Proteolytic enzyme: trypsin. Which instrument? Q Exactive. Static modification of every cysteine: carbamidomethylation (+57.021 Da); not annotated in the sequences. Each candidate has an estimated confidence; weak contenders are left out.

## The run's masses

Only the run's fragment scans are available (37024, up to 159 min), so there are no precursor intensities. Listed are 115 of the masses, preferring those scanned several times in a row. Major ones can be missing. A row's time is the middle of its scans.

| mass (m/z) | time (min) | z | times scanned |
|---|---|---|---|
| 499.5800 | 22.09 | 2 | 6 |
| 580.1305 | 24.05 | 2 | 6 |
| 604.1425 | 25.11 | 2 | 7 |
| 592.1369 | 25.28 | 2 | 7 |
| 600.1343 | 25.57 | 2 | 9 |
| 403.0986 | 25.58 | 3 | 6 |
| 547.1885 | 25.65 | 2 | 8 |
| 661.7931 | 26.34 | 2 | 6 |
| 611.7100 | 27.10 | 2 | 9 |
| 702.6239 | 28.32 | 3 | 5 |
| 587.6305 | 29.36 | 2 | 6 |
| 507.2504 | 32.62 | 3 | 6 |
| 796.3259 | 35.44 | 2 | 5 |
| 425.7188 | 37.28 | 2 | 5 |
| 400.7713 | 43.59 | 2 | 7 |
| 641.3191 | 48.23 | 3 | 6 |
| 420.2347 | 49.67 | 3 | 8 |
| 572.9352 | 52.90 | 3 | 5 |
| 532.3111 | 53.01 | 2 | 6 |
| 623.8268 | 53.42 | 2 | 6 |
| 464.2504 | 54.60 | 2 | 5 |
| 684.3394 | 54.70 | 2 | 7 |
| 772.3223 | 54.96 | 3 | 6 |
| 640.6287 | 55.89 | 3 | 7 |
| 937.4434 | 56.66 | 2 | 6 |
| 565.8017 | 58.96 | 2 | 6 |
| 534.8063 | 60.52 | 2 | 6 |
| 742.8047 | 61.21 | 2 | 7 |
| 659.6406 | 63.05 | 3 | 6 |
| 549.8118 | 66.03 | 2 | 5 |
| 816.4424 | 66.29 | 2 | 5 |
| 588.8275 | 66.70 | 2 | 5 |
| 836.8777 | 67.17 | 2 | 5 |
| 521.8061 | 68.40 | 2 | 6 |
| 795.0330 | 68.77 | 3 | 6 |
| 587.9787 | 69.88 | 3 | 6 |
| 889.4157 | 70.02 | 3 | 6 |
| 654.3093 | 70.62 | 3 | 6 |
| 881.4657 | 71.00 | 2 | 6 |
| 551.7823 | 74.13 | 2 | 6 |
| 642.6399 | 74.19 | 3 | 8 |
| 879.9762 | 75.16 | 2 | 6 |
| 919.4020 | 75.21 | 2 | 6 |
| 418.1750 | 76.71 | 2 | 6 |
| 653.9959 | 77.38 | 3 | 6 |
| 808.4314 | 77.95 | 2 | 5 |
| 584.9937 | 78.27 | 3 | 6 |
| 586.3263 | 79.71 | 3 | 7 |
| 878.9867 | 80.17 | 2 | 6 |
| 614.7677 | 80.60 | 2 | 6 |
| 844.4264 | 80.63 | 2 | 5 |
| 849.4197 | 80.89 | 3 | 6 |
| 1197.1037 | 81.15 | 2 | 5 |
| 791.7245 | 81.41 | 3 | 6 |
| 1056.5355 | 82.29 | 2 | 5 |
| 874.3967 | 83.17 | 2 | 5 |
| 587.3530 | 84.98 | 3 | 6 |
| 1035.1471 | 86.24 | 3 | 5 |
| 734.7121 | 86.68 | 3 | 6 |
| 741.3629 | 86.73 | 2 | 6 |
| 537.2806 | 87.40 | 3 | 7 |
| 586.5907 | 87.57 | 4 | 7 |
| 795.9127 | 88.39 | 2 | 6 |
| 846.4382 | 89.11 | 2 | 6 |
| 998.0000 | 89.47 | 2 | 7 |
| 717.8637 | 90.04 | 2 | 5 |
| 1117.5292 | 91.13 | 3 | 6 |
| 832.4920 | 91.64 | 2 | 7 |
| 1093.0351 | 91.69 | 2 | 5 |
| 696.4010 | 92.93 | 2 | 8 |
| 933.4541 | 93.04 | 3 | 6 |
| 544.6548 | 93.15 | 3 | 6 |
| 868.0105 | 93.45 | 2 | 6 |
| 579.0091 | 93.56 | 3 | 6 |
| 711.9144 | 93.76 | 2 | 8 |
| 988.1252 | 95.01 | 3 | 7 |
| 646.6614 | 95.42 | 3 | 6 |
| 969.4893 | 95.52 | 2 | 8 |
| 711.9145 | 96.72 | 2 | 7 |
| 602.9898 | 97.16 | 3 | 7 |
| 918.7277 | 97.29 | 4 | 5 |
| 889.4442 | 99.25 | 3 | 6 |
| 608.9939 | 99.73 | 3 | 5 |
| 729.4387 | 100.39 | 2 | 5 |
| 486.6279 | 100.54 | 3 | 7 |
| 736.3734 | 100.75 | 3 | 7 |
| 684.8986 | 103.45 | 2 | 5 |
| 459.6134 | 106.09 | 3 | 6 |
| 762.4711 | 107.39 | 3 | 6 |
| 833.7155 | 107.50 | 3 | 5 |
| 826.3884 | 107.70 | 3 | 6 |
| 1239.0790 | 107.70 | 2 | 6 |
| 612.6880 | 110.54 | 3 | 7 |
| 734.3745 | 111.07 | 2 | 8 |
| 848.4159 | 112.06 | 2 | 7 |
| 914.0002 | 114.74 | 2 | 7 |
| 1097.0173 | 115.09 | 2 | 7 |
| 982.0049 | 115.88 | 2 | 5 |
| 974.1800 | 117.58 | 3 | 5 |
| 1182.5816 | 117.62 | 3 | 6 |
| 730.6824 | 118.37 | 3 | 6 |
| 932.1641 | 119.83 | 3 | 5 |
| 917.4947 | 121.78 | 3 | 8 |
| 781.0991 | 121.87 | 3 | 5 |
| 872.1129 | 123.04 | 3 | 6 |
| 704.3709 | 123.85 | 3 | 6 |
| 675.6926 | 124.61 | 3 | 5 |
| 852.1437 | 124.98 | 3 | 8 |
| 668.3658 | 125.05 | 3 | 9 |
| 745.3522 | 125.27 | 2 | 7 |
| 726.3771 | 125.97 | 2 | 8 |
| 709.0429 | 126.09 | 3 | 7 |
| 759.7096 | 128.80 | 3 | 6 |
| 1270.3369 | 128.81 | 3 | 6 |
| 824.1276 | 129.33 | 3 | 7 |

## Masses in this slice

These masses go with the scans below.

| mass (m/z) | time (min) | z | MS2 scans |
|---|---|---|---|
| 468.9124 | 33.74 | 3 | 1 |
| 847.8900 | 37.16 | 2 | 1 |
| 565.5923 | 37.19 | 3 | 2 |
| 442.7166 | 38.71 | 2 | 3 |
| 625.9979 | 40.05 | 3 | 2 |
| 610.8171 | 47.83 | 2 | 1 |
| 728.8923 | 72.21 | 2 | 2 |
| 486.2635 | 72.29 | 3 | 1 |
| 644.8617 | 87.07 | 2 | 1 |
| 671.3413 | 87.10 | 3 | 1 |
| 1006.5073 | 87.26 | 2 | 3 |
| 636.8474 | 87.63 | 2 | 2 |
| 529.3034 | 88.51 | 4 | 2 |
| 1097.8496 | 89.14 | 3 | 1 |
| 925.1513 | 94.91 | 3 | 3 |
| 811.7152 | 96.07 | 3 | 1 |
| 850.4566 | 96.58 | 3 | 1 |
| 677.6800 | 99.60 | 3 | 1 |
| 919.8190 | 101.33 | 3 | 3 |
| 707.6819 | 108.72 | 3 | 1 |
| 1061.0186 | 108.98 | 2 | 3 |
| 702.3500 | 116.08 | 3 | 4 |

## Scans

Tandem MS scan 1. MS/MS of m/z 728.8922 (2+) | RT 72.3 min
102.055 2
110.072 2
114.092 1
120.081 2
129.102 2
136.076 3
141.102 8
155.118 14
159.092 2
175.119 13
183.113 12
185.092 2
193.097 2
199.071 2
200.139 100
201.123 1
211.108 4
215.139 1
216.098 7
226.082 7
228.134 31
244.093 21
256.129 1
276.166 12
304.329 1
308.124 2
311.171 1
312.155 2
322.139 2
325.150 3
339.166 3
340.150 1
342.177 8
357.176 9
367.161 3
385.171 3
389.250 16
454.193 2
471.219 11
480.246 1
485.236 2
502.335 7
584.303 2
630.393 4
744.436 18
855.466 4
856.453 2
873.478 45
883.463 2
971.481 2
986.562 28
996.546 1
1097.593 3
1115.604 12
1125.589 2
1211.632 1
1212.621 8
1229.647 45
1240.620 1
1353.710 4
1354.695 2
Top hit: NINEIENQILTR [99%]
Interpreted peaks:
102.055 2 imm E
110.072 2 ?
114.092 1 ?
120.081 2 ?
129.102 2 ?
136.076 3 ?
141.102 8 ?
155.118 14 ?
159.092 2 ?
175.119 13 y1
183.113 12 ?
185.092 2 ?
193.097 2 ?
199.071 2 ?
200.139 100 a2
201.123 1 ?
211.108 4 b2-NH3
215.139 1 internal LT
216.098 7 internal NE-CO
226.082 7 internal NE-H2O
228.134 31 b2
244.093 21 internal NE
256.129 1 ?
276.166 12 y2
304.329 1 ?
308.124 2 ?
311.171 1 ?
312.155 2 ?
322.139 2 ?
325.150 3 b3-NH3
339.166 3 internal INE-H2O
340.150 1 ?
342.177 8 b3
357.176 9 internal INE
367.161 3 ?
385.171 3 ?
389.250 16 y3
454.193 2 b4-NH3
471.219 11 b4
480.246 1 ?
485.236 2 internal IENQ
502.335 7 y4
584.303 2 b5
630.393 4 y5
744.436 18 y6
855.466 4 y7-H2O
856.453 2 y7-NH3
873.478 45 y7
883.463 2 ?
971.481 2 ?
986.562 28 y8
996.546 1 ?
1097.593 3 y9-H2O
1115.604 12 y9
1125.589 2 ?
1211.632 1 y10-H2O
1212.621 8 y10-NH3
1229.647 45 y10
1240.620 1 ?
1353.710 4 ?
1354.695 2 ?

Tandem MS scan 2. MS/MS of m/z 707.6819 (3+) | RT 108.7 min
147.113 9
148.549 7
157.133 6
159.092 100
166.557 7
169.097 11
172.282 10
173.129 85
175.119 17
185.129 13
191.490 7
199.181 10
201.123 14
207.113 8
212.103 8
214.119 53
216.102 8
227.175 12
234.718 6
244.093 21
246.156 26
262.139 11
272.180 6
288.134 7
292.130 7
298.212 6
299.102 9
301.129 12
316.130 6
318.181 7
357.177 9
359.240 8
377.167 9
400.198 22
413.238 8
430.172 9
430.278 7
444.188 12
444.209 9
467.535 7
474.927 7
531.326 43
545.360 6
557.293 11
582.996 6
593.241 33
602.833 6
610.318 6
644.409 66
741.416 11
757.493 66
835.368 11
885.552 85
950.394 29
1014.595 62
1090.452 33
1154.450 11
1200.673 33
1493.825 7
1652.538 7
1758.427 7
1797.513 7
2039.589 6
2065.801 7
Top hit: SLQDIIAILGM(ox)DELSEDDK [99%]
Interpreted peaks:
147.113 9 y1
148.549 7 ?
157.133 6 ?
159.092 100 ?
166.557 7 ?
169.097 11 ?
172.282 10 ?
173.129 85 a2
175.119 17 ?
185.129 13 ?
191.490 7 ?
199.181 10 ?
201.123 14 b2
207.113 8 ?
212.103 8 ?
214.119 53 ?
216.102 8 ?
227.175 12 ?
234.718 6 ?
244.093 21 ?
246.156 26 ?
262.139 11 y2
272.180 6 ?
288.134 7 ?
292.130 7 ?
298.212 6 internal IIA
299.102 9 ?
301.129 12 ?
316.130 6 ?
318.181 7 ?
357.177 9 internal LQD
359.240 8 ?
377.167 9 y3
400.198 22 ?
413.238 8 internal DIIA
430.172 9 ?
430.278 7 ?
444.188 12 ?
444.209 9 b4
467.535 7 ?
474.927 7 ?
531.326 43 ?
545.360 6 ?
557.293 11 b5
582.996 6 ?
593.241 33 y5
602.833 6 ?
610.318 6 ?
644.409 66 ?
741.416 11 b7
757.493 66 ?
835.368 11 y7
885.552 85 ?
950.394 29 y8
1014.595 62 ?
1090.452 33 y10-CH4SO
1154.450 11 y10
1200.673 33 ?
1493.825 7 ?
1652.538 7 ?
1758.427 7 ?
1797.513 7 ?
2039.589 6 ?
2065.801 7 ?
Another precursor seems to contribute: VNWEQLLTAIAR, 2+, precursor 707.40. Ions: y1 175.12, b2 214.12, y2 246.16, y3 359.24, b3 400.20, y4 430.28, y5 531.33, y6 644.41, y7 757.49, y8 885.55, y9 1014.60, y10 1200.67

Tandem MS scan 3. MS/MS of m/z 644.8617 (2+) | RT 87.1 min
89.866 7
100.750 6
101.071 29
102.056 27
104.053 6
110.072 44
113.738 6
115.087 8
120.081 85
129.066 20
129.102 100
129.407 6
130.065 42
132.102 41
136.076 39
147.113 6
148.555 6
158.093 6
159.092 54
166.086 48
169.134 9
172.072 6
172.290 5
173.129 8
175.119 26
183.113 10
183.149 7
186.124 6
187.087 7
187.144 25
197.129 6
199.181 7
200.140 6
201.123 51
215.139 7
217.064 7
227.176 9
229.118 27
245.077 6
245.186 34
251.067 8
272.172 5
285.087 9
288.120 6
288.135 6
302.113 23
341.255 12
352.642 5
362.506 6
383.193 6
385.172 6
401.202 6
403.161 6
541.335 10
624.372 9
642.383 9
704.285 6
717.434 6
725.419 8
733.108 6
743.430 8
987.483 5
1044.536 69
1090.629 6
Top hit: KLVEATTWDLL [99%]
Interpreted peaks:
89.866 7 ?
100.750 6 ?
101.071 29 ?
102.056 27 imm E
104.053 6 ?
110.072 44 ?
113.738 6 ?
115.087 8 ?
120.081 85 ?
129.066 20 ?
129.102 100 ?
129.407 6 ?
130.065 42 ?
132.102 41 y1
136.076 39 ?
147.113 6 ?
148.555 6 ?
158.093 6 ?
159.092 54 imm W
166.086 48 ?
169.134 9 ?
172.072 6 ?
172.290 5 ?
173.129 8 ?
175.119 26 ?
183.113 10 ?
183.149 7 ?
186.124 6 ?
187.087 7 ?
187.144 25 ?
197.129 6 ?
199.181 7 ?
200.140 6 ?
201.123 51 ?
215.139 7 ?
217.064 7 ?
227.176 9 y2-H2O
229.118 27 ?
245.077 6 ?
245.186 34 y2
251.067 8 ?
272.172 5 ?
285.087 9 ?
288.120 6 ?
288.135 6 ?
302.113 23 ?
341.255 12 b3
352.642 5 ?
362.506 6 ?
383.193 6 ?
385.172 6 ?
401.202 6 internal VEAT
403.161 6 internal TWD
541.335 10 b5
624.372 9 b6-H2O
642.383 9 b6
704.285 6 ?
717.434 6 ?
725.419 8 b7-H2O
733.108 6 ?
743.430 8 b7
987.483 5 ?
1044.536 69 b9
1090.629 6 ?

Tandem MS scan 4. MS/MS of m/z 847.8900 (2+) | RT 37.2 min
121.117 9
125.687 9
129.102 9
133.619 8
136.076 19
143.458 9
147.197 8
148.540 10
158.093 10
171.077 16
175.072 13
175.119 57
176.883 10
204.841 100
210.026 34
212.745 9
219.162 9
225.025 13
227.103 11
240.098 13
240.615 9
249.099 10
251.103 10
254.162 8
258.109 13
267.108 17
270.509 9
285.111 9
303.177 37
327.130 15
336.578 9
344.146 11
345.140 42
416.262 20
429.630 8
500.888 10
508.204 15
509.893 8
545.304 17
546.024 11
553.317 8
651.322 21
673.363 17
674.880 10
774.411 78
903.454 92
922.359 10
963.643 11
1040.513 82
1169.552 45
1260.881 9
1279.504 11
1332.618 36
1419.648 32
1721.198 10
Top hit: SSTSYEHETQELQR [90%]
Interpreted peaks:
121.117 9 ?
125.687 9 ?
129.102 9 ?
133.619 8 ?
136.076 19 imm Y
143.458 9 ?
147.197 8 ?
148.540 10 ?
158.093 10 y1-NH3
171.077 16 ?
175.072 13 b2
175.119 57 y1
176.883 10 ?
204.841 100 ?
210.026 34 ?
212.745 9 ?
219.162 9 ?
225.025 13 ?
227.103 11 ?
240.098 13 ?
240.615 9 ?
249.099 10 internal EH-H2O
251.103 10 internal SY
254.162 8 ?
258.109 13 b3-H2O
267.108 17 internal EH
270.509 9 ?
285.111 9 ?
303.177 37 y2
327.130 15 ?
336.578 9 ?
344.146 11 ?
345.140 42 b4-H2O
416.262 20 y3
429.630 8 ?
500.888 10 ?
508.204 15 b5-H2O
509.893 8 ?
545.304 17 y4
546.024 11 ?
553.317 8 ?
651.322 21 ?
673.363 17 y5
674.880 10 ?
774.411 78 y6
903.454 92 y7
922.359 10 ?
963.643 11 ?
1040.513 82 y8
1169.552 45 y9
1260.881 9 ?
1279.504 11 b11
1332.618 36 y10
1419.648 32 y11
1721.198 10 ?

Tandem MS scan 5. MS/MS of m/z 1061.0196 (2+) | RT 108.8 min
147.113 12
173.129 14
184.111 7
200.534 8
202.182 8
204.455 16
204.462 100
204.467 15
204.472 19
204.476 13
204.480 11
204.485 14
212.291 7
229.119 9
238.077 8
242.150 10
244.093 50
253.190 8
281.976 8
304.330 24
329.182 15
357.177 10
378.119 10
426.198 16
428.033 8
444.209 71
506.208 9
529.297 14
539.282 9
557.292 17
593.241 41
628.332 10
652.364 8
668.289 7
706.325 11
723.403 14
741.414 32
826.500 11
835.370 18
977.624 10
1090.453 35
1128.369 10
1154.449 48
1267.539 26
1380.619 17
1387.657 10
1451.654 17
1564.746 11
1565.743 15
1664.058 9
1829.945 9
Same neutral mass as scan 2, in a different charge state and at about the same time. The peaks in common include scan 2's b4, b5, b7, y1, y5, y7 and y10.
Top hit: SLQDIIAILGM(ox)DELSEDDK [99%]
Interpreted peaks:
147.113 12 y1
173.129 14 a2
184.111 7 ?
200.534 8 ?
202.182 8 ?
204.455 16 ?
204.462 100 ?
204.467 15 ?
204.472 19 ?
204.476 13 ?
204.480 11 ?
204.485 14 ?
212.291 7 ?
229.119 9 internal DI
238.077 8 ?
242.150 10 internal LQ
244.093 50 internal QD
253.190 8 ?
281.976 8 ?
304.330 24 ?
329.182 15 b3
357.177 10 internal LQD
378.119 10 ?
426.198 16 b4-H2O
428.033 8 ?
444.209 71 b4
506.208 9 y4
529.297 14 a5
539.282 9 b5-H2O
557.292 17 b5
593.241 41 y5
628.332 10 ?
652.364 8 b6-H2O
668.289 7 ?
706.325 11 y6
723.403 14 b7-H2O
741.414 32 b7
826.500 11 ?
835.370 18 y7
977.624 10 ?
1090.453 35 y10-CH4SO
1128.369 10 ?
1154.449 48 y10
1267.539 26 y11
1380.619 17 y12
1387.657 10 y13-CH4SO
1451.654 17 y13
1564.746 11 y14
1565.743 15 y14 M+1
1664.058 9 ?
1829.945 9 ?

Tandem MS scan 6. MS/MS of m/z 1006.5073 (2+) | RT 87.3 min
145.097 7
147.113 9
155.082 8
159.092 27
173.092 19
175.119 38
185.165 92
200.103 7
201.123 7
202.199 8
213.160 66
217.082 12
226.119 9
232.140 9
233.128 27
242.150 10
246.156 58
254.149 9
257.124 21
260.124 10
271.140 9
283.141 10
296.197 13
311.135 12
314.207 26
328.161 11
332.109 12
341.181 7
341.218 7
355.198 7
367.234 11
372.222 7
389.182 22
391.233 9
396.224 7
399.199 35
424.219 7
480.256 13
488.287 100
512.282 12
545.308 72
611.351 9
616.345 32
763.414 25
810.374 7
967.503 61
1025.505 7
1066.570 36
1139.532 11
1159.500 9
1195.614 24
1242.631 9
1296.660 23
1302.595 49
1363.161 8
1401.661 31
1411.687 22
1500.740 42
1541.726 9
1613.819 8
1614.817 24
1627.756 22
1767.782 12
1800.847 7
Top hit: GAQAAIVVYDITSQDTFGR [99%]
Interpreted peaks:
145.097 7 ?
147.113 9 ?
155.082 8 ?
159.092 27 ?
173.092 19 ?
175.119 38 y1
185.165 92 ?
200.103 7 ?
201.123 7 ?
202.199 8 ?
213.160 66 ?
217.082 12 ?
226.119 9 ?
232.140 9 y2
233.128 27 ?
242.150 10 ?
246.156 58 ?
254.149 9 ?
257.124 21 b3
260.124 10 ?
271.140 9 internal AQA
283.141 10 ?
296.197 13 ?
311.135 12 b4-NH3
314.207 26 ?
328.161 11 b4
332.109 12 ?
341.181 7 ?
341.218 7 ?
355.198 7 ?
367.234 11 ?
372.222 7 ?
389.182 22 ?
391.233 9 ?
396.224 7 ?
399.199 35 b5
424.219 7 ?
480.256 13 y4
488.287 100 ?
512.282 12 b6
545.308 72 ?
611.351 9 b7
616.345 32 ?
763.414 25 ?
810.374 7 y7
967.503 61 ?
1025.505 7 ?
1066.570 36 ?
1139.532 11 y10
1159.500 9 ?
1195.614 24 ?
1242.631 9 ?
1296.660 23 ?
1302.595 49 y11
1363.161 8 ?
1401.661 31 y12
1411.687 22 ?
1500.740 42 y13
1541.726 9 ?
1613.819 8 y14
1614.817 24 ?
1627.756 22 ?
1767.782 12 ?
1800.847 7 ?

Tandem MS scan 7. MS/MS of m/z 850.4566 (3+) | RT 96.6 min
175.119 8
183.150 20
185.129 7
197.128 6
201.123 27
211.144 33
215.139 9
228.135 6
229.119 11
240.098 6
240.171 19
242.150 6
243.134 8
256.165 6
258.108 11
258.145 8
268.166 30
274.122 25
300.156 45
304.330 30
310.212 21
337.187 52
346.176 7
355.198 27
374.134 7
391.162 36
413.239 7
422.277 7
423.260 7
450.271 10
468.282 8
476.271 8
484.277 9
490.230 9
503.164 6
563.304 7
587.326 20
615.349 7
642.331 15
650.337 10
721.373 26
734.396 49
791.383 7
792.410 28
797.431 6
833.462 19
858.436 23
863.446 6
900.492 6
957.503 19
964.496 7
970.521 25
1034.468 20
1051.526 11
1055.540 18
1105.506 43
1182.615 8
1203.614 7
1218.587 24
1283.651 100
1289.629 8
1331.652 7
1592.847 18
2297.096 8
Top hit: PGISIFQDVPLVPTDHVFAVNQR [98%]
Interpreted peaks:
175.119 8 y1
183.150 20 internal PL-CO
185.129 7 ?
197.128 6 internal VP
201.123 27 internal IS
211.144 33 internal PL
215.139 9 ?
228.135 6 ?
229.119 11 ?
240.098 6 ?
240.171 19 a3
242.150 6 ?
243.134 8 ?
256.165 6 ?
258.108 11 ?
258.145 8 internal GIS
268.166 30 b3
274.122 25 ?
300.156 45 ?
304.330 30 ?
310.212 21 internal VPL
337.187 52 b4-H2O
346.176 7 ?
355.198 27 b4
374.134 7 ?
391.162 36 internal FQD
413.239 7 ?
422.277 7 ?
423.260 7 ?
450.271 10 b5-H2O
468.282 8 b5
476.271 8 ?
484.277 9 ?
490.230 9 internal FQDV
503.164 6 ?
563.304 7 ?
587.326 20 y5
615.349 7 b6
642.331 15 y11^2
650.337 10 ?
721.373 26 ?
734.396 49 y6
791.383 7 ?
792.410 28 ?
797.431 6 ?
833.462 19 y7
858.436 23 b8
863.446 6 ?
900.492 6 ?
957.503 19 b9
964.496 7 ?
970.521 25 y8
1034.468 20 ?
1051.526 11 ?
1055.540 18 ?
1105.506 43 ?
1182.615 8 ?
1203.614 7 ?
1218.587 24 ?
1283.651 100 y11
1289.629 8 ?
1331.652 7 ?
1592.847 18 y14
2297.096 8 ?

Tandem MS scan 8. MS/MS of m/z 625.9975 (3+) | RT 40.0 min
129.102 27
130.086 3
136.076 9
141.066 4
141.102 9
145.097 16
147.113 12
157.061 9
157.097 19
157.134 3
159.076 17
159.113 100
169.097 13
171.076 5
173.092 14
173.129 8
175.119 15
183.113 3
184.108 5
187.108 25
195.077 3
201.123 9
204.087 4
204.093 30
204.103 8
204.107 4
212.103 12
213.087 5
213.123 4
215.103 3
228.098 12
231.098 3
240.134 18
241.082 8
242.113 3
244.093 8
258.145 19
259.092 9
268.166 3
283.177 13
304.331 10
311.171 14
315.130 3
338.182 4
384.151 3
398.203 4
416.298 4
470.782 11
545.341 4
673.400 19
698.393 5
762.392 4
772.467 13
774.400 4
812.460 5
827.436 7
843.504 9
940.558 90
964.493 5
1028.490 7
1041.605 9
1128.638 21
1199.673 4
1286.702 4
Top hit: VGTASSSSASTPAVQELRK [99%]
Interpreted peaks:
129.102 27 a2
130.086 3 y1-NH3
136.076 9 ?
141.066 4 internal GT-H2O
141.102 9 internal PA-CO
145.097 16 internal TA-CO
147.113 12 y1
157.061 9 ?
157.097 19 b2
157.134 3 ?
159.076 17 internal GT
159.113 100 ?
169.097 13 internal PA
171.076 5 ?
173.092 14 internal TA
173.129 8 ?
175.119 15 ?
183.113 3 ?
184.108 5 ?
187.108 25 ?
195.077 3 ?
201.123 9 ?
204.087 4 ?
204.093 30 ?
204.103 8 ?
204.107 4 ?
212.103 12 ?
213.087 5 ?
213.123 4 ?
215.103 3 ?
228.098 12 ?
231.098 3 ?
240.134 18 b3-H2O
241.082 8 ?
242.113 3 ?
244.093 8 ?
258.145 19 b3
259.092 9 ?
268.166 3 internal PAV
283.177 13 ?
304.331 10 ?
311.171 14 b4-H2O
315.130 3 ?
338.182 4 ?
384.151 3 ?
398.203 4 b5-H2O
416.298 4 y3
470.782 11 y8^2
545.341 4 y4
673.400 19 y5
698.393 5 ?
762.392 4 ?
772.467 13 y6
774.400 4 y15^2
812.460 5 ?
827.436 7 ?
843.504 9 y7
940.558 90 y8
964.493 5 ?
1028.490 7 ?
1041.605 9 y9
1128.638 21 y10
1199.673 4 y11
1286.702 4 y12

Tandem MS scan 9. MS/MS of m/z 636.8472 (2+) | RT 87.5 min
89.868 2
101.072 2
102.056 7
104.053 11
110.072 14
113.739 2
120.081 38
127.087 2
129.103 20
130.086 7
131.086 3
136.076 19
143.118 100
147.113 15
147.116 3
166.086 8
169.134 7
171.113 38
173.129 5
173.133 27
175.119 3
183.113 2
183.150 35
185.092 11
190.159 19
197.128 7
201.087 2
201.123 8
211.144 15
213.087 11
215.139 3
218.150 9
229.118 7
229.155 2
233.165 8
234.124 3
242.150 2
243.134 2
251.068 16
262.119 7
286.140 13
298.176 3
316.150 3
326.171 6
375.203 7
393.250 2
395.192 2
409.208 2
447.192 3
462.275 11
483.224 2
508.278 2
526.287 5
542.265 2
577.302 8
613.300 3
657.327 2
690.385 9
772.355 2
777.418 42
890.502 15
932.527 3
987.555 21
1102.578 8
Top hit: GIDPLSLDMLAK [99%]
Interpreted peaks:
89.868 2 ?
101.072 2 ?
102.056 7 ?
104.053 11 imm M
110.072 14 ?
113.739 2 ?
120.081 38 ?
127.087 2 ?
129.103 20 y1-H2O
130.086 7 y1-NH3
131.086 3 ?
136.076 19 ?
143.118 100 a2
147.113 15 y1
147.116 3 ?
166.086 8 ?
169.134 7 ?
171.113 38 b2
173.129 5 ?
173.133 27 ?
175.119 3 ?
183.113 2 ?
183.150 35 internal PL-CO
185.092 11 internal DP-CO
190.159 19 ?
197.128 7 ?
201.087 2 ?
201.123 8 y2-NH3
211.144 15 internal PL
213.087 11 internal DP
215.139 3 ?
218.150 9 y2
229.118 7 internal ID
229.155 2 ?
233.165 8 ?
234.124 3 ?
242.150 2 ?
243.134 2 ?
251.068 16 ?
262.119 7 ?
286.140 13 b3
298.176 3 internal PLS
316.150 3 internal SLD
326.171 6 internal IDP
375.203 7 ?
393.250 2 ?
395.192 2 ?
409.208 2 ?
447.192 3 internal SLDM
462.275 11 y4
483.224 2 ?
508.278 2 ?
526.287 5 internal PLSLD
542.265 2 ?
577.302 8 y5
613.300 3 ?
657.327 2 internal PLSLDM
690.385 9 y6
772.355 2 ?
777.418 42 y7
890.502 15 y8
932.527 3 ?
987.555 21 y9
1102.578 8 y10

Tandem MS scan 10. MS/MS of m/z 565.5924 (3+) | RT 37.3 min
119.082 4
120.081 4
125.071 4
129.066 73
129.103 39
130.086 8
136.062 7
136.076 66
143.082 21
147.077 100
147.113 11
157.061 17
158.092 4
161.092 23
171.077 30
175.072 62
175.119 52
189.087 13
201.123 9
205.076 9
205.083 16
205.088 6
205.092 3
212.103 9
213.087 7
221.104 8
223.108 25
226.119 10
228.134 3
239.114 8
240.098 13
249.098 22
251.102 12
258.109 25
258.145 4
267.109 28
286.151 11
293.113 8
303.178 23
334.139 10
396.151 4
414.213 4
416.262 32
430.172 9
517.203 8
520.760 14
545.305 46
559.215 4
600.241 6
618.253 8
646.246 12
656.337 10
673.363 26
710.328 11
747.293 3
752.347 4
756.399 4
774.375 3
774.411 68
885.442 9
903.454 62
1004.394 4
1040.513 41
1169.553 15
The same neutral mass as scan 4, at another charge and at about the same time. The peaks in common include scan 4's y2, y3, y4, y5, y6, y7, y8 and y9.
Top hit: SSTSYEHETQELQR [99%]
Interpreted peaks:
119.082 4 ?
120.081 4 ?
125.071 4 ?
129.066 73 ?
129.103 39 ?
130.086 8 ?
136.062 7 ?
136.076 66 imm Y
143.082 21 ?
147.077 100 a2
147.113 11 ?
157.061 17 b2-H2O
158.092 4 y1-NH3
161.092 23 internal ST-CO
171.077 30 internal ST-H2O
175.072 62 b2
175.119 52 y1
189.087 13 internal ST
201.123 9 ?
205.076 9 ?
205.083 16 ?
205.088 6 ?
205.092 3 ?
212.103 9 ?
213.087 7 ?
221.104 8 ?
223.108 25 internal SY-CO
226.119 10 ?
228.134 3 ?
239.114 8 internal EH-CO
240.098 13 ?
249.098 22 internal EH-H2O
251.102 12 internal SY
258.109 25 b3-H2O
258.145 4 ?
267.109 28 internal EH
286.151 11 y2-NH3
293.113 8 internal YE
303.178 23 y2
334.139 10 ?
396.151 4 internal EHE
414.213 4 ?
416.262 32 y3
430.172 9 internal YEH
517.203 8 internal SYEH
520.760 14 y8^2
545.305 46 y4
559.215 4 internal YEHE
600.241 6 ?
618.253 8 ?
646.246 12 ?
656.337 10 y5-NH3
673.363 26 y5
710.328 11 y11^2
747.293 3 ?
752.347 4 y12-NH3^2
756.399 4 y6-H2O
774.375 3 ?
774.411 68 y6
885.442 9 y7-H2O
903.454 62 y7
1004.394 4 b9-H2O
1040.513 41 y8
1169.553 15 y9

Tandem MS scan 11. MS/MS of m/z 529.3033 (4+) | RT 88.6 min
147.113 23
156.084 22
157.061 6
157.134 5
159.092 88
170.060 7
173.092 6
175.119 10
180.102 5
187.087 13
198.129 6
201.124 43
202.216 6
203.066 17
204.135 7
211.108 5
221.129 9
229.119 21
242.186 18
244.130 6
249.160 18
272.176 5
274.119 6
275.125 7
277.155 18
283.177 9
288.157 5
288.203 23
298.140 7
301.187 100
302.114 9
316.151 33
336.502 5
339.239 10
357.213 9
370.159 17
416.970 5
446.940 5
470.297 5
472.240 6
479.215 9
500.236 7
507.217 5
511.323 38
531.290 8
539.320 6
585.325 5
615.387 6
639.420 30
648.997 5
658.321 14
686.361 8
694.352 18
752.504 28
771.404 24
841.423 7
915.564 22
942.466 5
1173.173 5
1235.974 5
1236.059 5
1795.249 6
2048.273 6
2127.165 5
Top hit: IKDIDWLSDIYLKPLPGK [50%]; alternatively LKDIDWLSDIYLKPLPGK [50%]
Interpreted peaks (top candidate):
147.113 23 y1
156.084 22 ?
157.061 6 ?
157.134 5 ?
159.092 88 imm W
170.060 7 ?
173.092 6 ?
175.119 10 ?
180.102 5 ?
187.087 13 ?
198.129 6 ?
201.124 43 internal LS
202.216 6 ?
203.066 17 internal SD
204.135 7 y2
211.108 5 ?
221.129 9 ?
229.119 21 internal DI
242.186 18 b2
244.130 6 internal KD
249.160 18 internal IY-CO
272.176 5 ?
274.119 6 internal DW-CO
275.125 7 ?
277.155 18 internal IY
283.177 9 y3-H2O
288.157 5 ?
288.203 23 ?
298.140 7 internal LSD-H2O
301.187 100 y3
302.114 9 internal DW
316.151 33 internal LSD
336.502 5 ?
339.239 10 internal LKP
357.213 9 b3
370.159 17 ?
416.970 5 ?
446.940 5 ?
470.297 5 b4
472.240 6 internal KDID
479.215 9 internal SDIY
500.236 7 ?
507.217 5 ?
511.323 38 y5
531.290 8 ?
539.320 6 ?
585.325 5 b5
615.387 6 ?
639.420 30 y6
648.997 5 ?
658.321 14 ?
686.361 8 ?
694.352 18 ?
752.504 28 y7
771.404 24 b6
841.423 7 ?
915.564 22 y8
942.466 5 ?
1173.173 5 ?
1235.974 5 ?
1236.059 5 ?
1795.249 6 ?
2048.273 6 ?
2127.165 5 ?

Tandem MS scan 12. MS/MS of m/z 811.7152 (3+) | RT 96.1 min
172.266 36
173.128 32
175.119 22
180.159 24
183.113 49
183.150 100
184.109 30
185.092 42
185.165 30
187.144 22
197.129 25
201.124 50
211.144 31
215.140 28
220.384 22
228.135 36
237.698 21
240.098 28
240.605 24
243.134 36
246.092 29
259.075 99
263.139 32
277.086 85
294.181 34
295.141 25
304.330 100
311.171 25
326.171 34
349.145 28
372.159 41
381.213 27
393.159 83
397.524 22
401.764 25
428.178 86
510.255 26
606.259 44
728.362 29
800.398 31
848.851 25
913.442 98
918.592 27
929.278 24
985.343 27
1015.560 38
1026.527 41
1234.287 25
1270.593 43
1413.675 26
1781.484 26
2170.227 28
Top hit: EM(ox)LYALNPSQDEINAFAQ(deam)SFK [90%]
Interpreted peaks:
172.266 36 ?
173.128 32 ?
175.119 22 ?
180.159 24 ?
183.113 49 ?
183.150 100 ?
184.109 30 ?
185.092 42 ?
185.165 30 ?
187.144 22 ?
197.129 25 ?
201.124 50 ?
211.144 31 ?
215.140 28 ?
220.384 22 ?
228.135 36 ?
237.698 21 ?
240.098 28 ?
240.605 24 ?
243.134 36 ?
246.092 29 ?
259.075 99 b2-H2O
263.139 32 ?
277.086 85 b2
294.181 34 y2
295.141 25 ?
304.330 100 ?
311.171 25 ?
326.171 34 b3-CH4SO
349.145 28 ?
372.159 41 b3-H2O
381.213 27 y3
393.159 83 ?
397.524 22 ?
401.764 25 ?
428.178 86 internal PSQD
510.255 26 y4
606.259 44 b5-H2O
728.362 29 y6
800.398 31 ?
848.851 25 ?
913.442 98 y8
918.592 27 ?
929.278 24 ?
985.343 27 ?
1015.560 38 ?
1026.527 41 y9
1234.287 25 ?
1270.593 43 y11
1413.675 26 ?
1781.484 26 ?
2170.227 28 ?

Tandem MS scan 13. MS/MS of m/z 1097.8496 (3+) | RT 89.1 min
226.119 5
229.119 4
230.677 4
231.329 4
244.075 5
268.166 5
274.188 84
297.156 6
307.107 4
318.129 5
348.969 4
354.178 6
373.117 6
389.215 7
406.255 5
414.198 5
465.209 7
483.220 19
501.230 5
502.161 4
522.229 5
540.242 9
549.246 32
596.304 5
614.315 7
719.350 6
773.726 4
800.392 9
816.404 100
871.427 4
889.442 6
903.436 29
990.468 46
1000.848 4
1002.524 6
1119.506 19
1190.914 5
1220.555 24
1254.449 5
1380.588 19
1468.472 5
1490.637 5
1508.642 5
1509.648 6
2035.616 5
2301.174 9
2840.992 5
Top hit: GAGIDSLGFAIEGPAQADIQCTESSPGICDVR [99%]
Interpreted peaks:
226.119 5 internal GPA
229.119 4 internal ID
230.677 4 ?
231.329 4 ?
244.075 5 ?
268.166 5 internal PGI
274.188 84 y2
297.156 6 internal PAQ
307.107 4 ?
318.129 5 internal TES
348.969 4 ?
354.178 6 internal GPAQ
373.117 6 ?
389.215 7 y3
406.255 5 ?
414.198 5 b5
465.209 7 ?
483.220 19 b6-H2O
501.230 5 b6
502.161 4 ?
522.229 5 ?
540.242 9 ?
549.246 32 y4
596.304 5 b7-H2O
614.315 7 b7
719.350 6 y6
773.726 4 ?
800.392 9 b9-H2O
816.404 100 y7
871.427 4 b10-H2O
889.442 6 b10
903.436 29 y8
990.468 46 y9
1000.848 4 ?
1002.524 6 b11
1119.506 19 y10
1190.914 5 ?
1220.555 24 y11
1254.449 5 ?
1380.588 19 y12
1468.472 5 ?
1490.637 5 y13-H2O
1508.642 5 y13
1509.648 6 y13 M+1
2035.616 5 ?
2301.174 9 ?
2840.992 5 ?

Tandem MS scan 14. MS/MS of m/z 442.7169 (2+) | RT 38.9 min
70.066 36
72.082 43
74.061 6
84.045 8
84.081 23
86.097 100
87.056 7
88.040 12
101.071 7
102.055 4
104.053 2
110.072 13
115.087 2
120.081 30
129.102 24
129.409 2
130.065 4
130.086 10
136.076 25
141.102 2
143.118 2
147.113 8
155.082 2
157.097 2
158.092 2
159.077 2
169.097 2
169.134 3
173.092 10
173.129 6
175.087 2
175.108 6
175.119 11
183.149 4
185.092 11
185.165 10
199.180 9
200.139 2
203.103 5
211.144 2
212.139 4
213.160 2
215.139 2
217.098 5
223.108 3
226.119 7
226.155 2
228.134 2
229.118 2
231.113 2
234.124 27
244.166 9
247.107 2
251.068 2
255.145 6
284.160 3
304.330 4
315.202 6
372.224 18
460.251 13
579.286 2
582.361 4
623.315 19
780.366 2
Top hit: NFYSTPR [90%]
Interpreted peaks:
70.066 36 imm P
72.082 43 ?
74.061 6 imm T
84.045 8 ?
84.081 23 ?
86.097 100 ?
87.056 7 a1
88.040 12 ?
101.071 7 ?
102.055 4 ?
104.053 2 ?
110.072 13 ?
115.087 2 ?
120.081 30 imm F
129.102 24 ?
129.409 2 ?
130.065 4 ?
130.086 10 ?
136.076 25 imm Y
141.102 2 ?
143.118 2 ?
147.113 8 ?
155.082 2 ?
157.097 2 ?
158.092 2 y1-NH3
159.077 2 ?
169.097 2 ?
169.134 3 ?
173.092 10 ?
173.129 6 ?
175.087 2 ?
175.108 6 ?
175.119 11 y1
183.149 4 ?
185.092 11 ?
185.165 10 ?
199.180 9 ?
200.139 2 ?
203.103 5 ?
211.144 2 ?
212.139 4 ?
213.160 2 ?
215.139 2 ?
217.098 5 ?
223.108 3 ?
226.119 7 ?
226.155 2 ?
228.134 2 ?
229.118 2 ?
231.113 2 ?
234.124 27 a2
244.166 9 ?
247.107 2 ?
251.068 2 ?
255.145 6 y2-NH3
284.160 3 ?
304.330 4 ?
315.202 6 ?
372.224 18 ?
460.251 13 y4
579.286 2 ?
582.361 4 ?
623.315 19 y5
780.366 2 ?

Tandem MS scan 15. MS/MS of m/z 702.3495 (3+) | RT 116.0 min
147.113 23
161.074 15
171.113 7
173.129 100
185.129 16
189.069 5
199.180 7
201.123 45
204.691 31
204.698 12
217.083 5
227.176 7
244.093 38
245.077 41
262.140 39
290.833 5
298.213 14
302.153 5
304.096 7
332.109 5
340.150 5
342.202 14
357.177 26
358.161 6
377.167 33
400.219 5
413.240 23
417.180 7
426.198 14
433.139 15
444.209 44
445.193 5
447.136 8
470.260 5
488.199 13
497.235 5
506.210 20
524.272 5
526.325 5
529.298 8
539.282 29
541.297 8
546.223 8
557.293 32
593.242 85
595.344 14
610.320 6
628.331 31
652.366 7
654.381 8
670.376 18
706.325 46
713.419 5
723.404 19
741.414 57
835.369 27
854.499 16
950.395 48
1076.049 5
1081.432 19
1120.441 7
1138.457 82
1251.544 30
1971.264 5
Against scan 2, the neutral mass is about 16.00 Da lighter. Shared peaks include scan 2's b5, b7, y1, y2, y3, y5, y7 and y8. Moved by the same mass: that scan's y10 to 1138.46.
Top hit: SLQDIIAILGMDELSEDDK [99%]
Interpreted peaks:
147.113 23 y1
161.074 15 internal GM-CO
171.113 7 internal LG
173.129 100 a2
185.129 16 internal IA
189.069 5 internal GM
199.180 7 internal II-CO
201.123 45 b2
204.691 31 ?
204.698 12 ?
217.083 5 internal SE
227.176 7 internal II
244.093 38 internal QD
245.077 41 internal DE
262.140 39 y2
290.833 5 ?
298.213 14 internal IIA
302.153 5 internal LGM
304.096 7 internal GMD
332.109 5 internal SED
340.150 5 internal DEL-H2O
342.202 14 internal DII
357.177 26 internal LQD
358.161 6 internal DEL
377.167 33 y3
400.219 5 ?
413.240 23 internal DIIA
417.180 7 internal LGMD
426.198 14 b4-H2O
433.139 15 internal GMDE
444.209 44 b4
445.193 5 internal DELS
447.136 8 internal SEDD
470.260 5 internal LQDI
488.199 13 y4-H2O
497.235 5 ?
506.210 20 y4
524.272 5 ?
526.325 5 ?
529.298 8 a5
539.282 29 b5-H2O
541.297 8 ?
546.223 8 ?
557.293 32 b5
593.242 85 y5
595.344 14 ?
610.320 6 ?
628.331 31 ?
652.366 7 b6-H2O
654.381 8 ?
670.376 18 b6
706.325 46 y6
713.419 5 a7
723.404 19 b7-H2O
741.414 57 b7
835.369 27 y7
854.499 16 b8
950.395 48 y8
1076.049 5 ?
1081.432 19 y9
1120.441 7 y10-H2O
1138.457 82 y10
1251.544 30 y11
1971.264 5 ?

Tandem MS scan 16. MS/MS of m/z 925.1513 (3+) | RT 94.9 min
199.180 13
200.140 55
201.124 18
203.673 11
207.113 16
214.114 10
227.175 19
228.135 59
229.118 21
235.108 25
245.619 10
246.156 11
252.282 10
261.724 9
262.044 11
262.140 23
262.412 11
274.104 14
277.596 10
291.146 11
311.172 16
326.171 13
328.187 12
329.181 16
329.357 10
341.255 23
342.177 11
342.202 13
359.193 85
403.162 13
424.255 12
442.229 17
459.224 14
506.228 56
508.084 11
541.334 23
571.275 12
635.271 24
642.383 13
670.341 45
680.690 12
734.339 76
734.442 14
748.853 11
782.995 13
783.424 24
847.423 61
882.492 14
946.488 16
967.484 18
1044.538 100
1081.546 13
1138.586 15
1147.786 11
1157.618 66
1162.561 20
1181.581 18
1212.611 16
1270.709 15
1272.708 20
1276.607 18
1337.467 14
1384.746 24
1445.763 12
Against scan 3, the neutral mass is about 1484.72 Da heavier. The peaks in common include scan 3's b3, b5, b6 and b9.
Top hit: KLVEATTWDLLNLNTDVIVEM(ox)PDK [99%]
Interpreted peaks:
199.180 13 internal LL-CO
200.140 55 internal LN-CO
201.124 18 internal VE-CO
203.673 11 ?
207.113 16 ?
214.114 10 ?
227.175 19 internal LL
228.135 59 internal LN
229.118 21 internal VE
235.108 25 ?
245.619 10 ?
246.156 11 ?
252.282 10 ?
261.724 9 ?
262.044 11 ?
262.140 23 y2
262.412 11 ?
274.104 14 ?
277.596 10 ?
291.146 11 ?
311.172 16 internal LNT-H2O
326.171 13 ?
328.187 12 internal DVI
329.181 16 internal LNT
329.357 10 ?
341.255 23 b3
342.177 11 internal NLN
342.202 13 internal LVE
359.193 85 y3
403.162 13 internal TWD
424.255 12 ?
442.229 17 y4-CH4SO
459.224 14 ?
506.228 56 y4
508.084 11 ?
541.334 23 b5
571.275 12 y5-CH4SO
635.271 24 y5
642.383 13 b6
670.341 45 y6-CH4SO
680.690 12 ?
734.339 76 y6
734.442 14 ?
748.853 11 ?
782.995 13 ?
783.424 24 y7-CH4SO
847.423 61 y7
882.492 14 y8-CH4SO
946.488 16 y8
967.484 18 ?
1044.538 100 b9
1081.546 13 ?
1138.586 15 ?
1147.786 11 ?
1157.618 66 b10
1162.561 20 y10
1181.581 18 ?
1212.611 16 y11-CH4SO
1270.709 15 b11
1272.708 20 ?
1276.607 18 y11
1337.467 14 ?
1384.746 24 b12
1445.763 12 ?

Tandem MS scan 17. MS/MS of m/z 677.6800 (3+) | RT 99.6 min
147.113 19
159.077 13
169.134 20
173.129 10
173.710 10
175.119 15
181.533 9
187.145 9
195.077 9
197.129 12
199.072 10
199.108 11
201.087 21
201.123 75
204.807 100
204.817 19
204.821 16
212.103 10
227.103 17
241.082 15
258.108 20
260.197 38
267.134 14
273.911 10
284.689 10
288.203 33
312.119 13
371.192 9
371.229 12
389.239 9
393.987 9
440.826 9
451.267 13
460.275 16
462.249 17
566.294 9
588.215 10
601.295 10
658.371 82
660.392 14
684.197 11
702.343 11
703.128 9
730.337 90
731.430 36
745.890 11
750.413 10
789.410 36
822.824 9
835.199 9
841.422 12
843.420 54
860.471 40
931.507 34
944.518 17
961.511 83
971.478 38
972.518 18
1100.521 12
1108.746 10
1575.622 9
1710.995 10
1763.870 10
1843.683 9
Top hit: DRLSEELQEAEASLAELK [99%]
Interpreted peaks:
147.113 19 y1
159.077 13 ?
169.134 20 ?
173.129 10 ?
173.710 10 ?
175.119 15 ?
181.533 9 ?
187.145 9 ?
195.077 9 ?
197.129 12 ?
199.072 10 ?
199.108 11 ?
201.087 21 ?
201.123 75 ?
204.807 100 ?
204.817 19 ?
204.821 16 ?
212.103 10 ?
227.103 17 ?
241.082 15 ?
258.108 20 ?
260.197 38 y2
267.134 14 ?
273.911 10 ?
284.689 10 ?
288.203 33 ?
312.119 13 ?
371.192 9 internal ELQ
371.229 12 y3-H2O
389.239 9 y3
393.987 9 ?
440.826 9 ?
451.267 13 ?
460.275 16 y4
462.249 17 ?
566.294 9 ?
588.215 10 ?
601.295 10 b5
658.371 82 ?
660.392 14 y6
684.197 11 ?
702.343 11 a6
703.128 9 ?
730.337 90 b6
731.430 36 y7
745.890 11 ?
750.413 10 ?
789.410 36 ?
822.824 9 ?
835.199 9 ?
841.422 12 ?
843.420 54 b7
860.471 40 y8
931.507 34 y9
944.518 17 ?
961.511 83 ?
971.478 38 b8
972.518 18 ?
1100.521 12 b9
1108.746 10 ?
1575.622 9 ?
1710.995 10 ?
1763.870 10 ?
1843.683 9 ?

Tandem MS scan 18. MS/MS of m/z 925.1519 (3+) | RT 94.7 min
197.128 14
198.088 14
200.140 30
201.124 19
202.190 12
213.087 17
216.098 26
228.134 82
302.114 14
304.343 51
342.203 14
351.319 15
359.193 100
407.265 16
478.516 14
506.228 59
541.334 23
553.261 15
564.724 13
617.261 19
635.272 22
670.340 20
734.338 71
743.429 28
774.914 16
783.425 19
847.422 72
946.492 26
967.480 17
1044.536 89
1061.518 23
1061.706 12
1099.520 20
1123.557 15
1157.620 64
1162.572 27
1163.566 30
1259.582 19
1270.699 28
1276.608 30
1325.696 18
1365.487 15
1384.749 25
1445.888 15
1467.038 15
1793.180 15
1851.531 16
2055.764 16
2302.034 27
The same precursor as scan 16 and at about the same time. Shared peaks include scan 16's y3, y4, y5, y6, y7, y8, y10 and y11.
Top hit: KLVEATTWDLLNLNTDVIVEM(ox)PDK [99%]
Interpreted peaks:
197.128 14 ?
198.088 14 internal NT-H2O
200.140 30 internal LN-CO
201.124 19 ?
202.190 12 ?
213.087 17 internal PD
216.098 26 internal NT
228.134 82 internal LN
302.114 14 internal WD
304.343 51 ?
342.203 14 internal LVE
351.319 15 ?
359.193 100 y3
407.265 16 ?
478.516 14 ?
506.228 59 y4
541.334 23 b5
553.261 15 ?
564.724 13 ?
617.261 19 y5-H2O
635.272 22 y5
670.340 20 y6-CH4SO
734.338 71 y6
743.429 28 b7
774.914 16 ?
783.425 19 y7-CH4SO
847.422 72 y7
946.492 26 y8
967.480 17 ?
1044.536 89 b9
1061.518 23 y9
1061.706 12 ?
1099.520 20 ?
1123.557 15 ?
1157.620 64 b10
1162.572 27 y10
1163.566 30 y10 M+1
1259.582 19 y11-NH3
1270.699 28 b11
1276.608 30 y11
1325.696 18 y12-CH4SO
1365.487 15 ?
1384.749 25 b12
1445.888 15 ?
1467.038 15 ?
1793.180 15 ?
1851.531 16 ?
2055.764 16 ?
2302.034 27 ?

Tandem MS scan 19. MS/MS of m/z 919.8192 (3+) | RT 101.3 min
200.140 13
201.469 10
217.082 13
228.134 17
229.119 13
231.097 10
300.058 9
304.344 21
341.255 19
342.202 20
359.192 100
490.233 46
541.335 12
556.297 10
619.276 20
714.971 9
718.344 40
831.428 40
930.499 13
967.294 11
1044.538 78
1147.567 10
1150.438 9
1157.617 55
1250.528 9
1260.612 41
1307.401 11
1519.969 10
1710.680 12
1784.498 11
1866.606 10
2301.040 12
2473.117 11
Compared with scan 16, this peptide measures about 16.00 Da lighter. The peaks in common include that scan's b3, b5, b9, b10 and y3. Shifted by that mass: that scan's y4 to 490.23, y5 to 619.28, y6 to 718.34, y7 to 831.43, y8 to 930.50.
Top hit: KLVEATTWDLLNLNTDVIVEMPDK [90%]
Interpreted peaks:
200.140 13 internal LN-CO
201.469 10 ?
217.082 13 internal TD
228.134 17 internal LN
229.119 13 internal VE
231.097 10 ?
300.058 9 ?
304.344 21 ?
341.255 19 b3
342.202 20 internal LVE
359.192 100 y3
490.233 46 y4
541.335 12 b5
556.297 10 ?
619.276 20 y5
714.971 9 ?
718.344 40 y6
831.428 40 y7
930.499 13 y8
967.294 11 ?
1044.538 78 b9
1147.567 10 ?
1150.438 9 ?
1157.617 55 b10
1250.528 9 ?
1260.612 41 y11
1307.401 11 ?
1519.969 10 ?
1710.680 12 ?
1784.498 11 ?
1866.606 10 ?
2301.040 12 ?
2473.117 11 ?

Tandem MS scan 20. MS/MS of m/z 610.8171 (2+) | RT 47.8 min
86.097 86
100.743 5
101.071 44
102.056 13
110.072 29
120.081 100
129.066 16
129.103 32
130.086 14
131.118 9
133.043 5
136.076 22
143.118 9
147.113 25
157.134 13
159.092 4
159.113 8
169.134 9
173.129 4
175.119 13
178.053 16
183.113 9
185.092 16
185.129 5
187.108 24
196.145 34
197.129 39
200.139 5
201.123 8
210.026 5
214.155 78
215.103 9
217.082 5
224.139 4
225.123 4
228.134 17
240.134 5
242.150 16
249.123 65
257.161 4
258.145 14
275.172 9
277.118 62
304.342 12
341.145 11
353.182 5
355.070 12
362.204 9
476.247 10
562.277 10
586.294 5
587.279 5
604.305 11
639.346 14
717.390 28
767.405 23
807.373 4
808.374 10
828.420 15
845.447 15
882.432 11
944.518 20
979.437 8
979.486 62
Top hit: FEVQLQNSQK [99%]
Interpreted peaks:
86.097 86 imm L/I
100.743 5 ?
101.071 44 imm Q
102.056 13 imm E
110.072 29 ?
120.081 100 imm F
129.066 16 ?
129.103 32 y1-H2O
130.086 14 y1-NH3
131.118 9 ?
133.043 5 ?
136.076 22 ?
143.118 9 ?
147.113 25 y1
157.134 13 ?
159.092 4 ?
159.113 8 ?
169.134 9 ?
173.129 4 ?
175.119 13 ?
178.053 16 ?
183.113 9 ?
185.092 16 ?
185.129 5 ?
187.108 24 ?
196.145 34 ?
197.129 39 ?
200.139 5 internal VQ-CO
201.123 8 ?
210.026 5 ?
214.155 78 internal QL-CO
215.103 9 ?
217.082 5 ?
224.139 4 ?
225.123 4 ?
228.134 17 internal VQ
240.134 5 ?
242.150 16 internal QL
249.123 65 a2
257.161 4 y2-H2O
258.145 14 y2-NH3
275.172 9 y2
277.118 62 b2
304.342 12 ?
341.145 11 ?
353.182 5 ?
355.070 12 ?
362.204 9 y3
476.247 10 y4
562.277 10 ?
586.294 5 y5-H2O
587.279 5 y5-NH3
604.305 11 y5
639.346 14 ?
717.390 28 y6
767.405 23 ?
807.373 4 ?
808.374 10 ?
828.420 15 y7-NH3
845.447 15 y7
882.432 11 ?
944.518 20 y8
979.437 8 ?
979.486 62 ?

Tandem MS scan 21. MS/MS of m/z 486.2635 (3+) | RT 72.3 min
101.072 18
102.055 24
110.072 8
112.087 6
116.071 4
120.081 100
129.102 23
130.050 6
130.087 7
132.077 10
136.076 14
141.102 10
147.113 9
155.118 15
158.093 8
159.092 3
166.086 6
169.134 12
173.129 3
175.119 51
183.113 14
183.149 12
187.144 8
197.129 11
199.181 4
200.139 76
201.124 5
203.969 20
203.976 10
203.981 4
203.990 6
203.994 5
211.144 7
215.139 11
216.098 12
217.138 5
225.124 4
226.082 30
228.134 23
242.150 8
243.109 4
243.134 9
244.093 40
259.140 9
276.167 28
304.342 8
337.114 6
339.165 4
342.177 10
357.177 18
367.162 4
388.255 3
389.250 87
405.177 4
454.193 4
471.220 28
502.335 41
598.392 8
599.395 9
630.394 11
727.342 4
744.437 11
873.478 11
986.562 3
Same neutral mass as scan 1, in a different charge state and at about the same time. The peaks in common include that scan's y1, y2, y3, y4, y5, y6, y7 and y8.
Top hit: NINEIENQILTR [99%]
Interpreted peaks:
101.072 18 imm Q
102.055 24 imm E
110.072 8 ?
112.087 6 imm R-NH3
116.071 4 ?
120.081 100 ?
129.102 23 ?
130.050 6 ?
130.087 7 ?
132.077 10 ?
136.076 14 ?
141.102 10 ?
147.113 9 ?
155.118 15 ?
158.093 8 y1-NH3
159.092 3 ?
166.086 6 ?
169.134 12 ?
173.129 3 ?
175.119 51 y1
183.113 14 ?
183.149 12 ?
187.144 8 internal LT-CO
197.129 11 internal LT-H2O
199.181 4 ?
200.139 76 a2
201.124 5 ?
203.969 20 ?
203.976 10 ?
203.981 4 ?
203.990 6 ?
203.994 5 ?
211.144 7 ?
215.139 11 internal LT
216.098 12 internal NE-CO
217.138 5 ?
225.124 4 internal EI-H2O
226.082 30 internal NE-H2O
228.134 23 b2
242.150 8 internal QI
243.109 4 internal NQ
243.134 9 internal EI
244.093 40 internal NE
259.140 9 y2-NH3
276.167 28 y2
304.342 8 ?
337.114 6 ?
339.165 4 internal INE-H2O
342.177 10 b3
357.177 18 internal INE
367.162 4 ?
388.255 3 ?
389.250 87 y3
405.177 4 ?
454.193 4 b4-NH3
471.220 28 b4
502.335 41 y4
598.392 8 ?
599.395 9 ?
630.394 11 y5
727.342 4 ?
744.437 11 y6
873.478 11 y7
986.562 3 y8

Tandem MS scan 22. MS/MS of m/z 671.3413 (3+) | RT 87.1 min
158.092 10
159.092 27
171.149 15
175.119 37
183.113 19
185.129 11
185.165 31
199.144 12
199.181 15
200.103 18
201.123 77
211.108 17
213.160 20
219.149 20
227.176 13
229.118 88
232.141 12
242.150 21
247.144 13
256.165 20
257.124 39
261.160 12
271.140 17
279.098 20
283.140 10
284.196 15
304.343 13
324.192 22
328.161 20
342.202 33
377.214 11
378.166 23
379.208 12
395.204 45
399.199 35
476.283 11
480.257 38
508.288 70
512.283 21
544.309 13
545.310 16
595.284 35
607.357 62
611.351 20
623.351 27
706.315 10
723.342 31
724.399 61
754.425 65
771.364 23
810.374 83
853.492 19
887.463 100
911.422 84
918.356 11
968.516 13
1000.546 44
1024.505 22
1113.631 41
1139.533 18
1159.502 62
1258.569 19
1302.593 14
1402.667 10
Same neutral mass as scan 6, at another charge and at about the same time. Recurring here: that scan's b6, b7, y1, y2, y4, y7, y10 and y11.
Top hit: GAQAAIVVYDITSQDTFGR [99%]
Interpreted peaks:
158.092 10 y1-NH3
159.092 27 ?
171.149 15 ?
175.119 37 y1
183.113 19 ?
185.129 11 ?
185.165 31 ?
199.144 12 ?
199.181 15 ?
200.103 18 ?
201.123 77 ?
211.108 17 ?
213.160 20 ?
219.149 20 ?
227.176 13 ?
229.118 88 ?
232.141 12 y2
242.150 21 ?
247.144 13 ?
256.165 20 internal AAI
257.124 39 b3
261.160 12 ?
271.140 17 internal AQA
279.098 20 ?
283.140 10 ?
284.196 15 internal AIV
304.343 13 ?
324.192 22 ?
328.161 20 b4
342.202 33 ?
377.214 11 ?
378.166 23 internal VYD
379.208 12 y3
395.204 45 ?
399.199 35 b5
476.283 11 ?
480.257 38 y4
508.288 70 ?
512.283 21 b6
544.309 13 ?
545.310 16 ?
595.284 35 y5
607.357 62 ?
611.351 20 b7
623.351 27 ?
706.315 10 y6-NH3
723.342 31 y6
724.399 61 ?
754.425 65 ?
771.364 23 ?
810.374 83 y7
853.492 19 ?
887.463 100 ?
911.422 84 y8
918.356 11 ?
968.516 13 ?
1000.546 44 ?
1024.505 22 y9
1113.631 41 ?
1139.533 18 y10
1159.502 62 ?
1258.569 19 ?
1302.593 14 y11
1402.667 10 ?

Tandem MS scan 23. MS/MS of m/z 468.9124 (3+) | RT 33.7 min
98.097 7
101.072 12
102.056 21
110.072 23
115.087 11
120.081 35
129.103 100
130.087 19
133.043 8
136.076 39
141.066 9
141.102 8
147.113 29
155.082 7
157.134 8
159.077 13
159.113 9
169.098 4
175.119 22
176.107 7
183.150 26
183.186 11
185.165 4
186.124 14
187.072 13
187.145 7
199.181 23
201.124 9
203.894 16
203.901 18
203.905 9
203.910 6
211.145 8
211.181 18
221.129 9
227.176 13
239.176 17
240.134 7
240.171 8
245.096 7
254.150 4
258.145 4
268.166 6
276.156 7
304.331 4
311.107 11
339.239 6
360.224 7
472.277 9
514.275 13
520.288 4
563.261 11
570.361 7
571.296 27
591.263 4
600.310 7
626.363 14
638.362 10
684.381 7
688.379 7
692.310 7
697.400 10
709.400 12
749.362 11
Top hit: KLETLQTEDAEK [90%]
Interpreted peaks:
98.097 7 ?
101.072 12 imm Q
102.056 21 imm E
110.072 23 ?
115.087 11 ?
120.081 35 ?
129.103 100 y1-H2O
130.087 19 y1-NH3
133.043 8 ?
136.076 39 ?
141.066 9 ?
141.102 8 ?
147.113 29 y1
155.082 7 ?
157.134 8 ?
159.077 13 ?
159.113 9 ?
169.098 4 ?
175.119 22 ?
176.107 7 ?
183.150 26 ?
183.186 11 ?
185.165 4 ?
186.124 14 ?
187.072 13 ?
187.145 7 ?
199.181 23 ?
201.124 9 ?
203.894 16 ?
203.901 18 ?
203.905 9 ?
203.910 6 ?
211.145 8 ?
211.181 18 ?
221.129 9 ?
227.176 13 ?
239.176 17 ?
240.134 7 ?
240.171 8 ?
245.096 7 ?
254.150 4 ?
258.145 4 y2-H2O
268.166 6 ?
276.156 7 y2
304.331 4 ?
311.107 11 ?
339.239 6 ?
360.224 7 ?
472.277 9 b4
514.275 13 ?
520.288 4 ?
563.261 11 ?
570.361 7 ?
571.296 27 ?
591.263 4 y5
600.310 7 ?
626.363 14 ?
638.362 10 ?
684.381 7 ?
688.379 7 ?
692.310 7 y6
697.400 10 ?
709.400 12 ?
749.362 11 ?

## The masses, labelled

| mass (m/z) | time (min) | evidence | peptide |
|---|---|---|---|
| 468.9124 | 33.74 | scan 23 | KLETLQTEDAEK |
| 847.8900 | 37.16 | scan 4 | SSTSYEHETQELQR |
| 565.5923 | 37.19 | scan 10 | SSTSYEHETQELQR |
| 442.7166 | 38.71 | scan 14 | NFYSTPR |
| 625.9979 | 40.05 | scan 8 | VGTASSSSASTPAVQELRK |
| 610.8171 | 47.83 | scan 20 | FEVQLQNSQK |
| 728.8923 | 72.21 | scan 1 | NINEIENQILTR |
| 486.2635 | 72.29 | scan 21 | NINEIENQILTR |
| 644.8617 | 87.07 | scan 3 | KLVEATTWDLL |
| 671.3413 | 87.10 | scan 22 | GAQAAIVVYDITSQDTFGR |
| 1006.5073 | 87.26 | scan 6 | GAQAAIVVYDITSQDTFGR |
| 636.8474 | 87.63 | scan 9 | GIDPLSLDMLAK |
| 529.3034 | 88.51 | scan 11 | IKDIDWLSDIYLKPLPGK (I or L uncertain) |
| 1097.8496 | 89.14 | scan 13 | GAGIDSLGFAIEGPAQADIQCTESSPGICDVR |
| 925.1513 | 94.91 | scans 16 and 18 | KLVEATTWDLLNLNTDVIVEM(ox)PDK |
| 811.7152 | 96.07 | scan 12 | EM(ox)LYALNPSQDEINAFAQ(deam)SFK |
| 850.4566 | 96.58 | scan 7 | PGISIFQDVPLVPTDHVFAVNQR |
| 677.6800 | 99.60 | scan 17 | DRLSEELQEAEASLAELK |
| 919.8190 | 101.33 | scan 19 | KLVEATTWDLLNLNTDVIVEMPDK |
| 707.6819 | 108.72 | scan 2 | SLQDIIAILGM(ox)DELSEDDK |
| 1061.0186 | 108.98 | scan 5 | SLQDIIAILGM(ox)DELSEDDK |
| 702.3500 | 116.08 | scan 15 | SLQDIIAILGMDELSEDDK |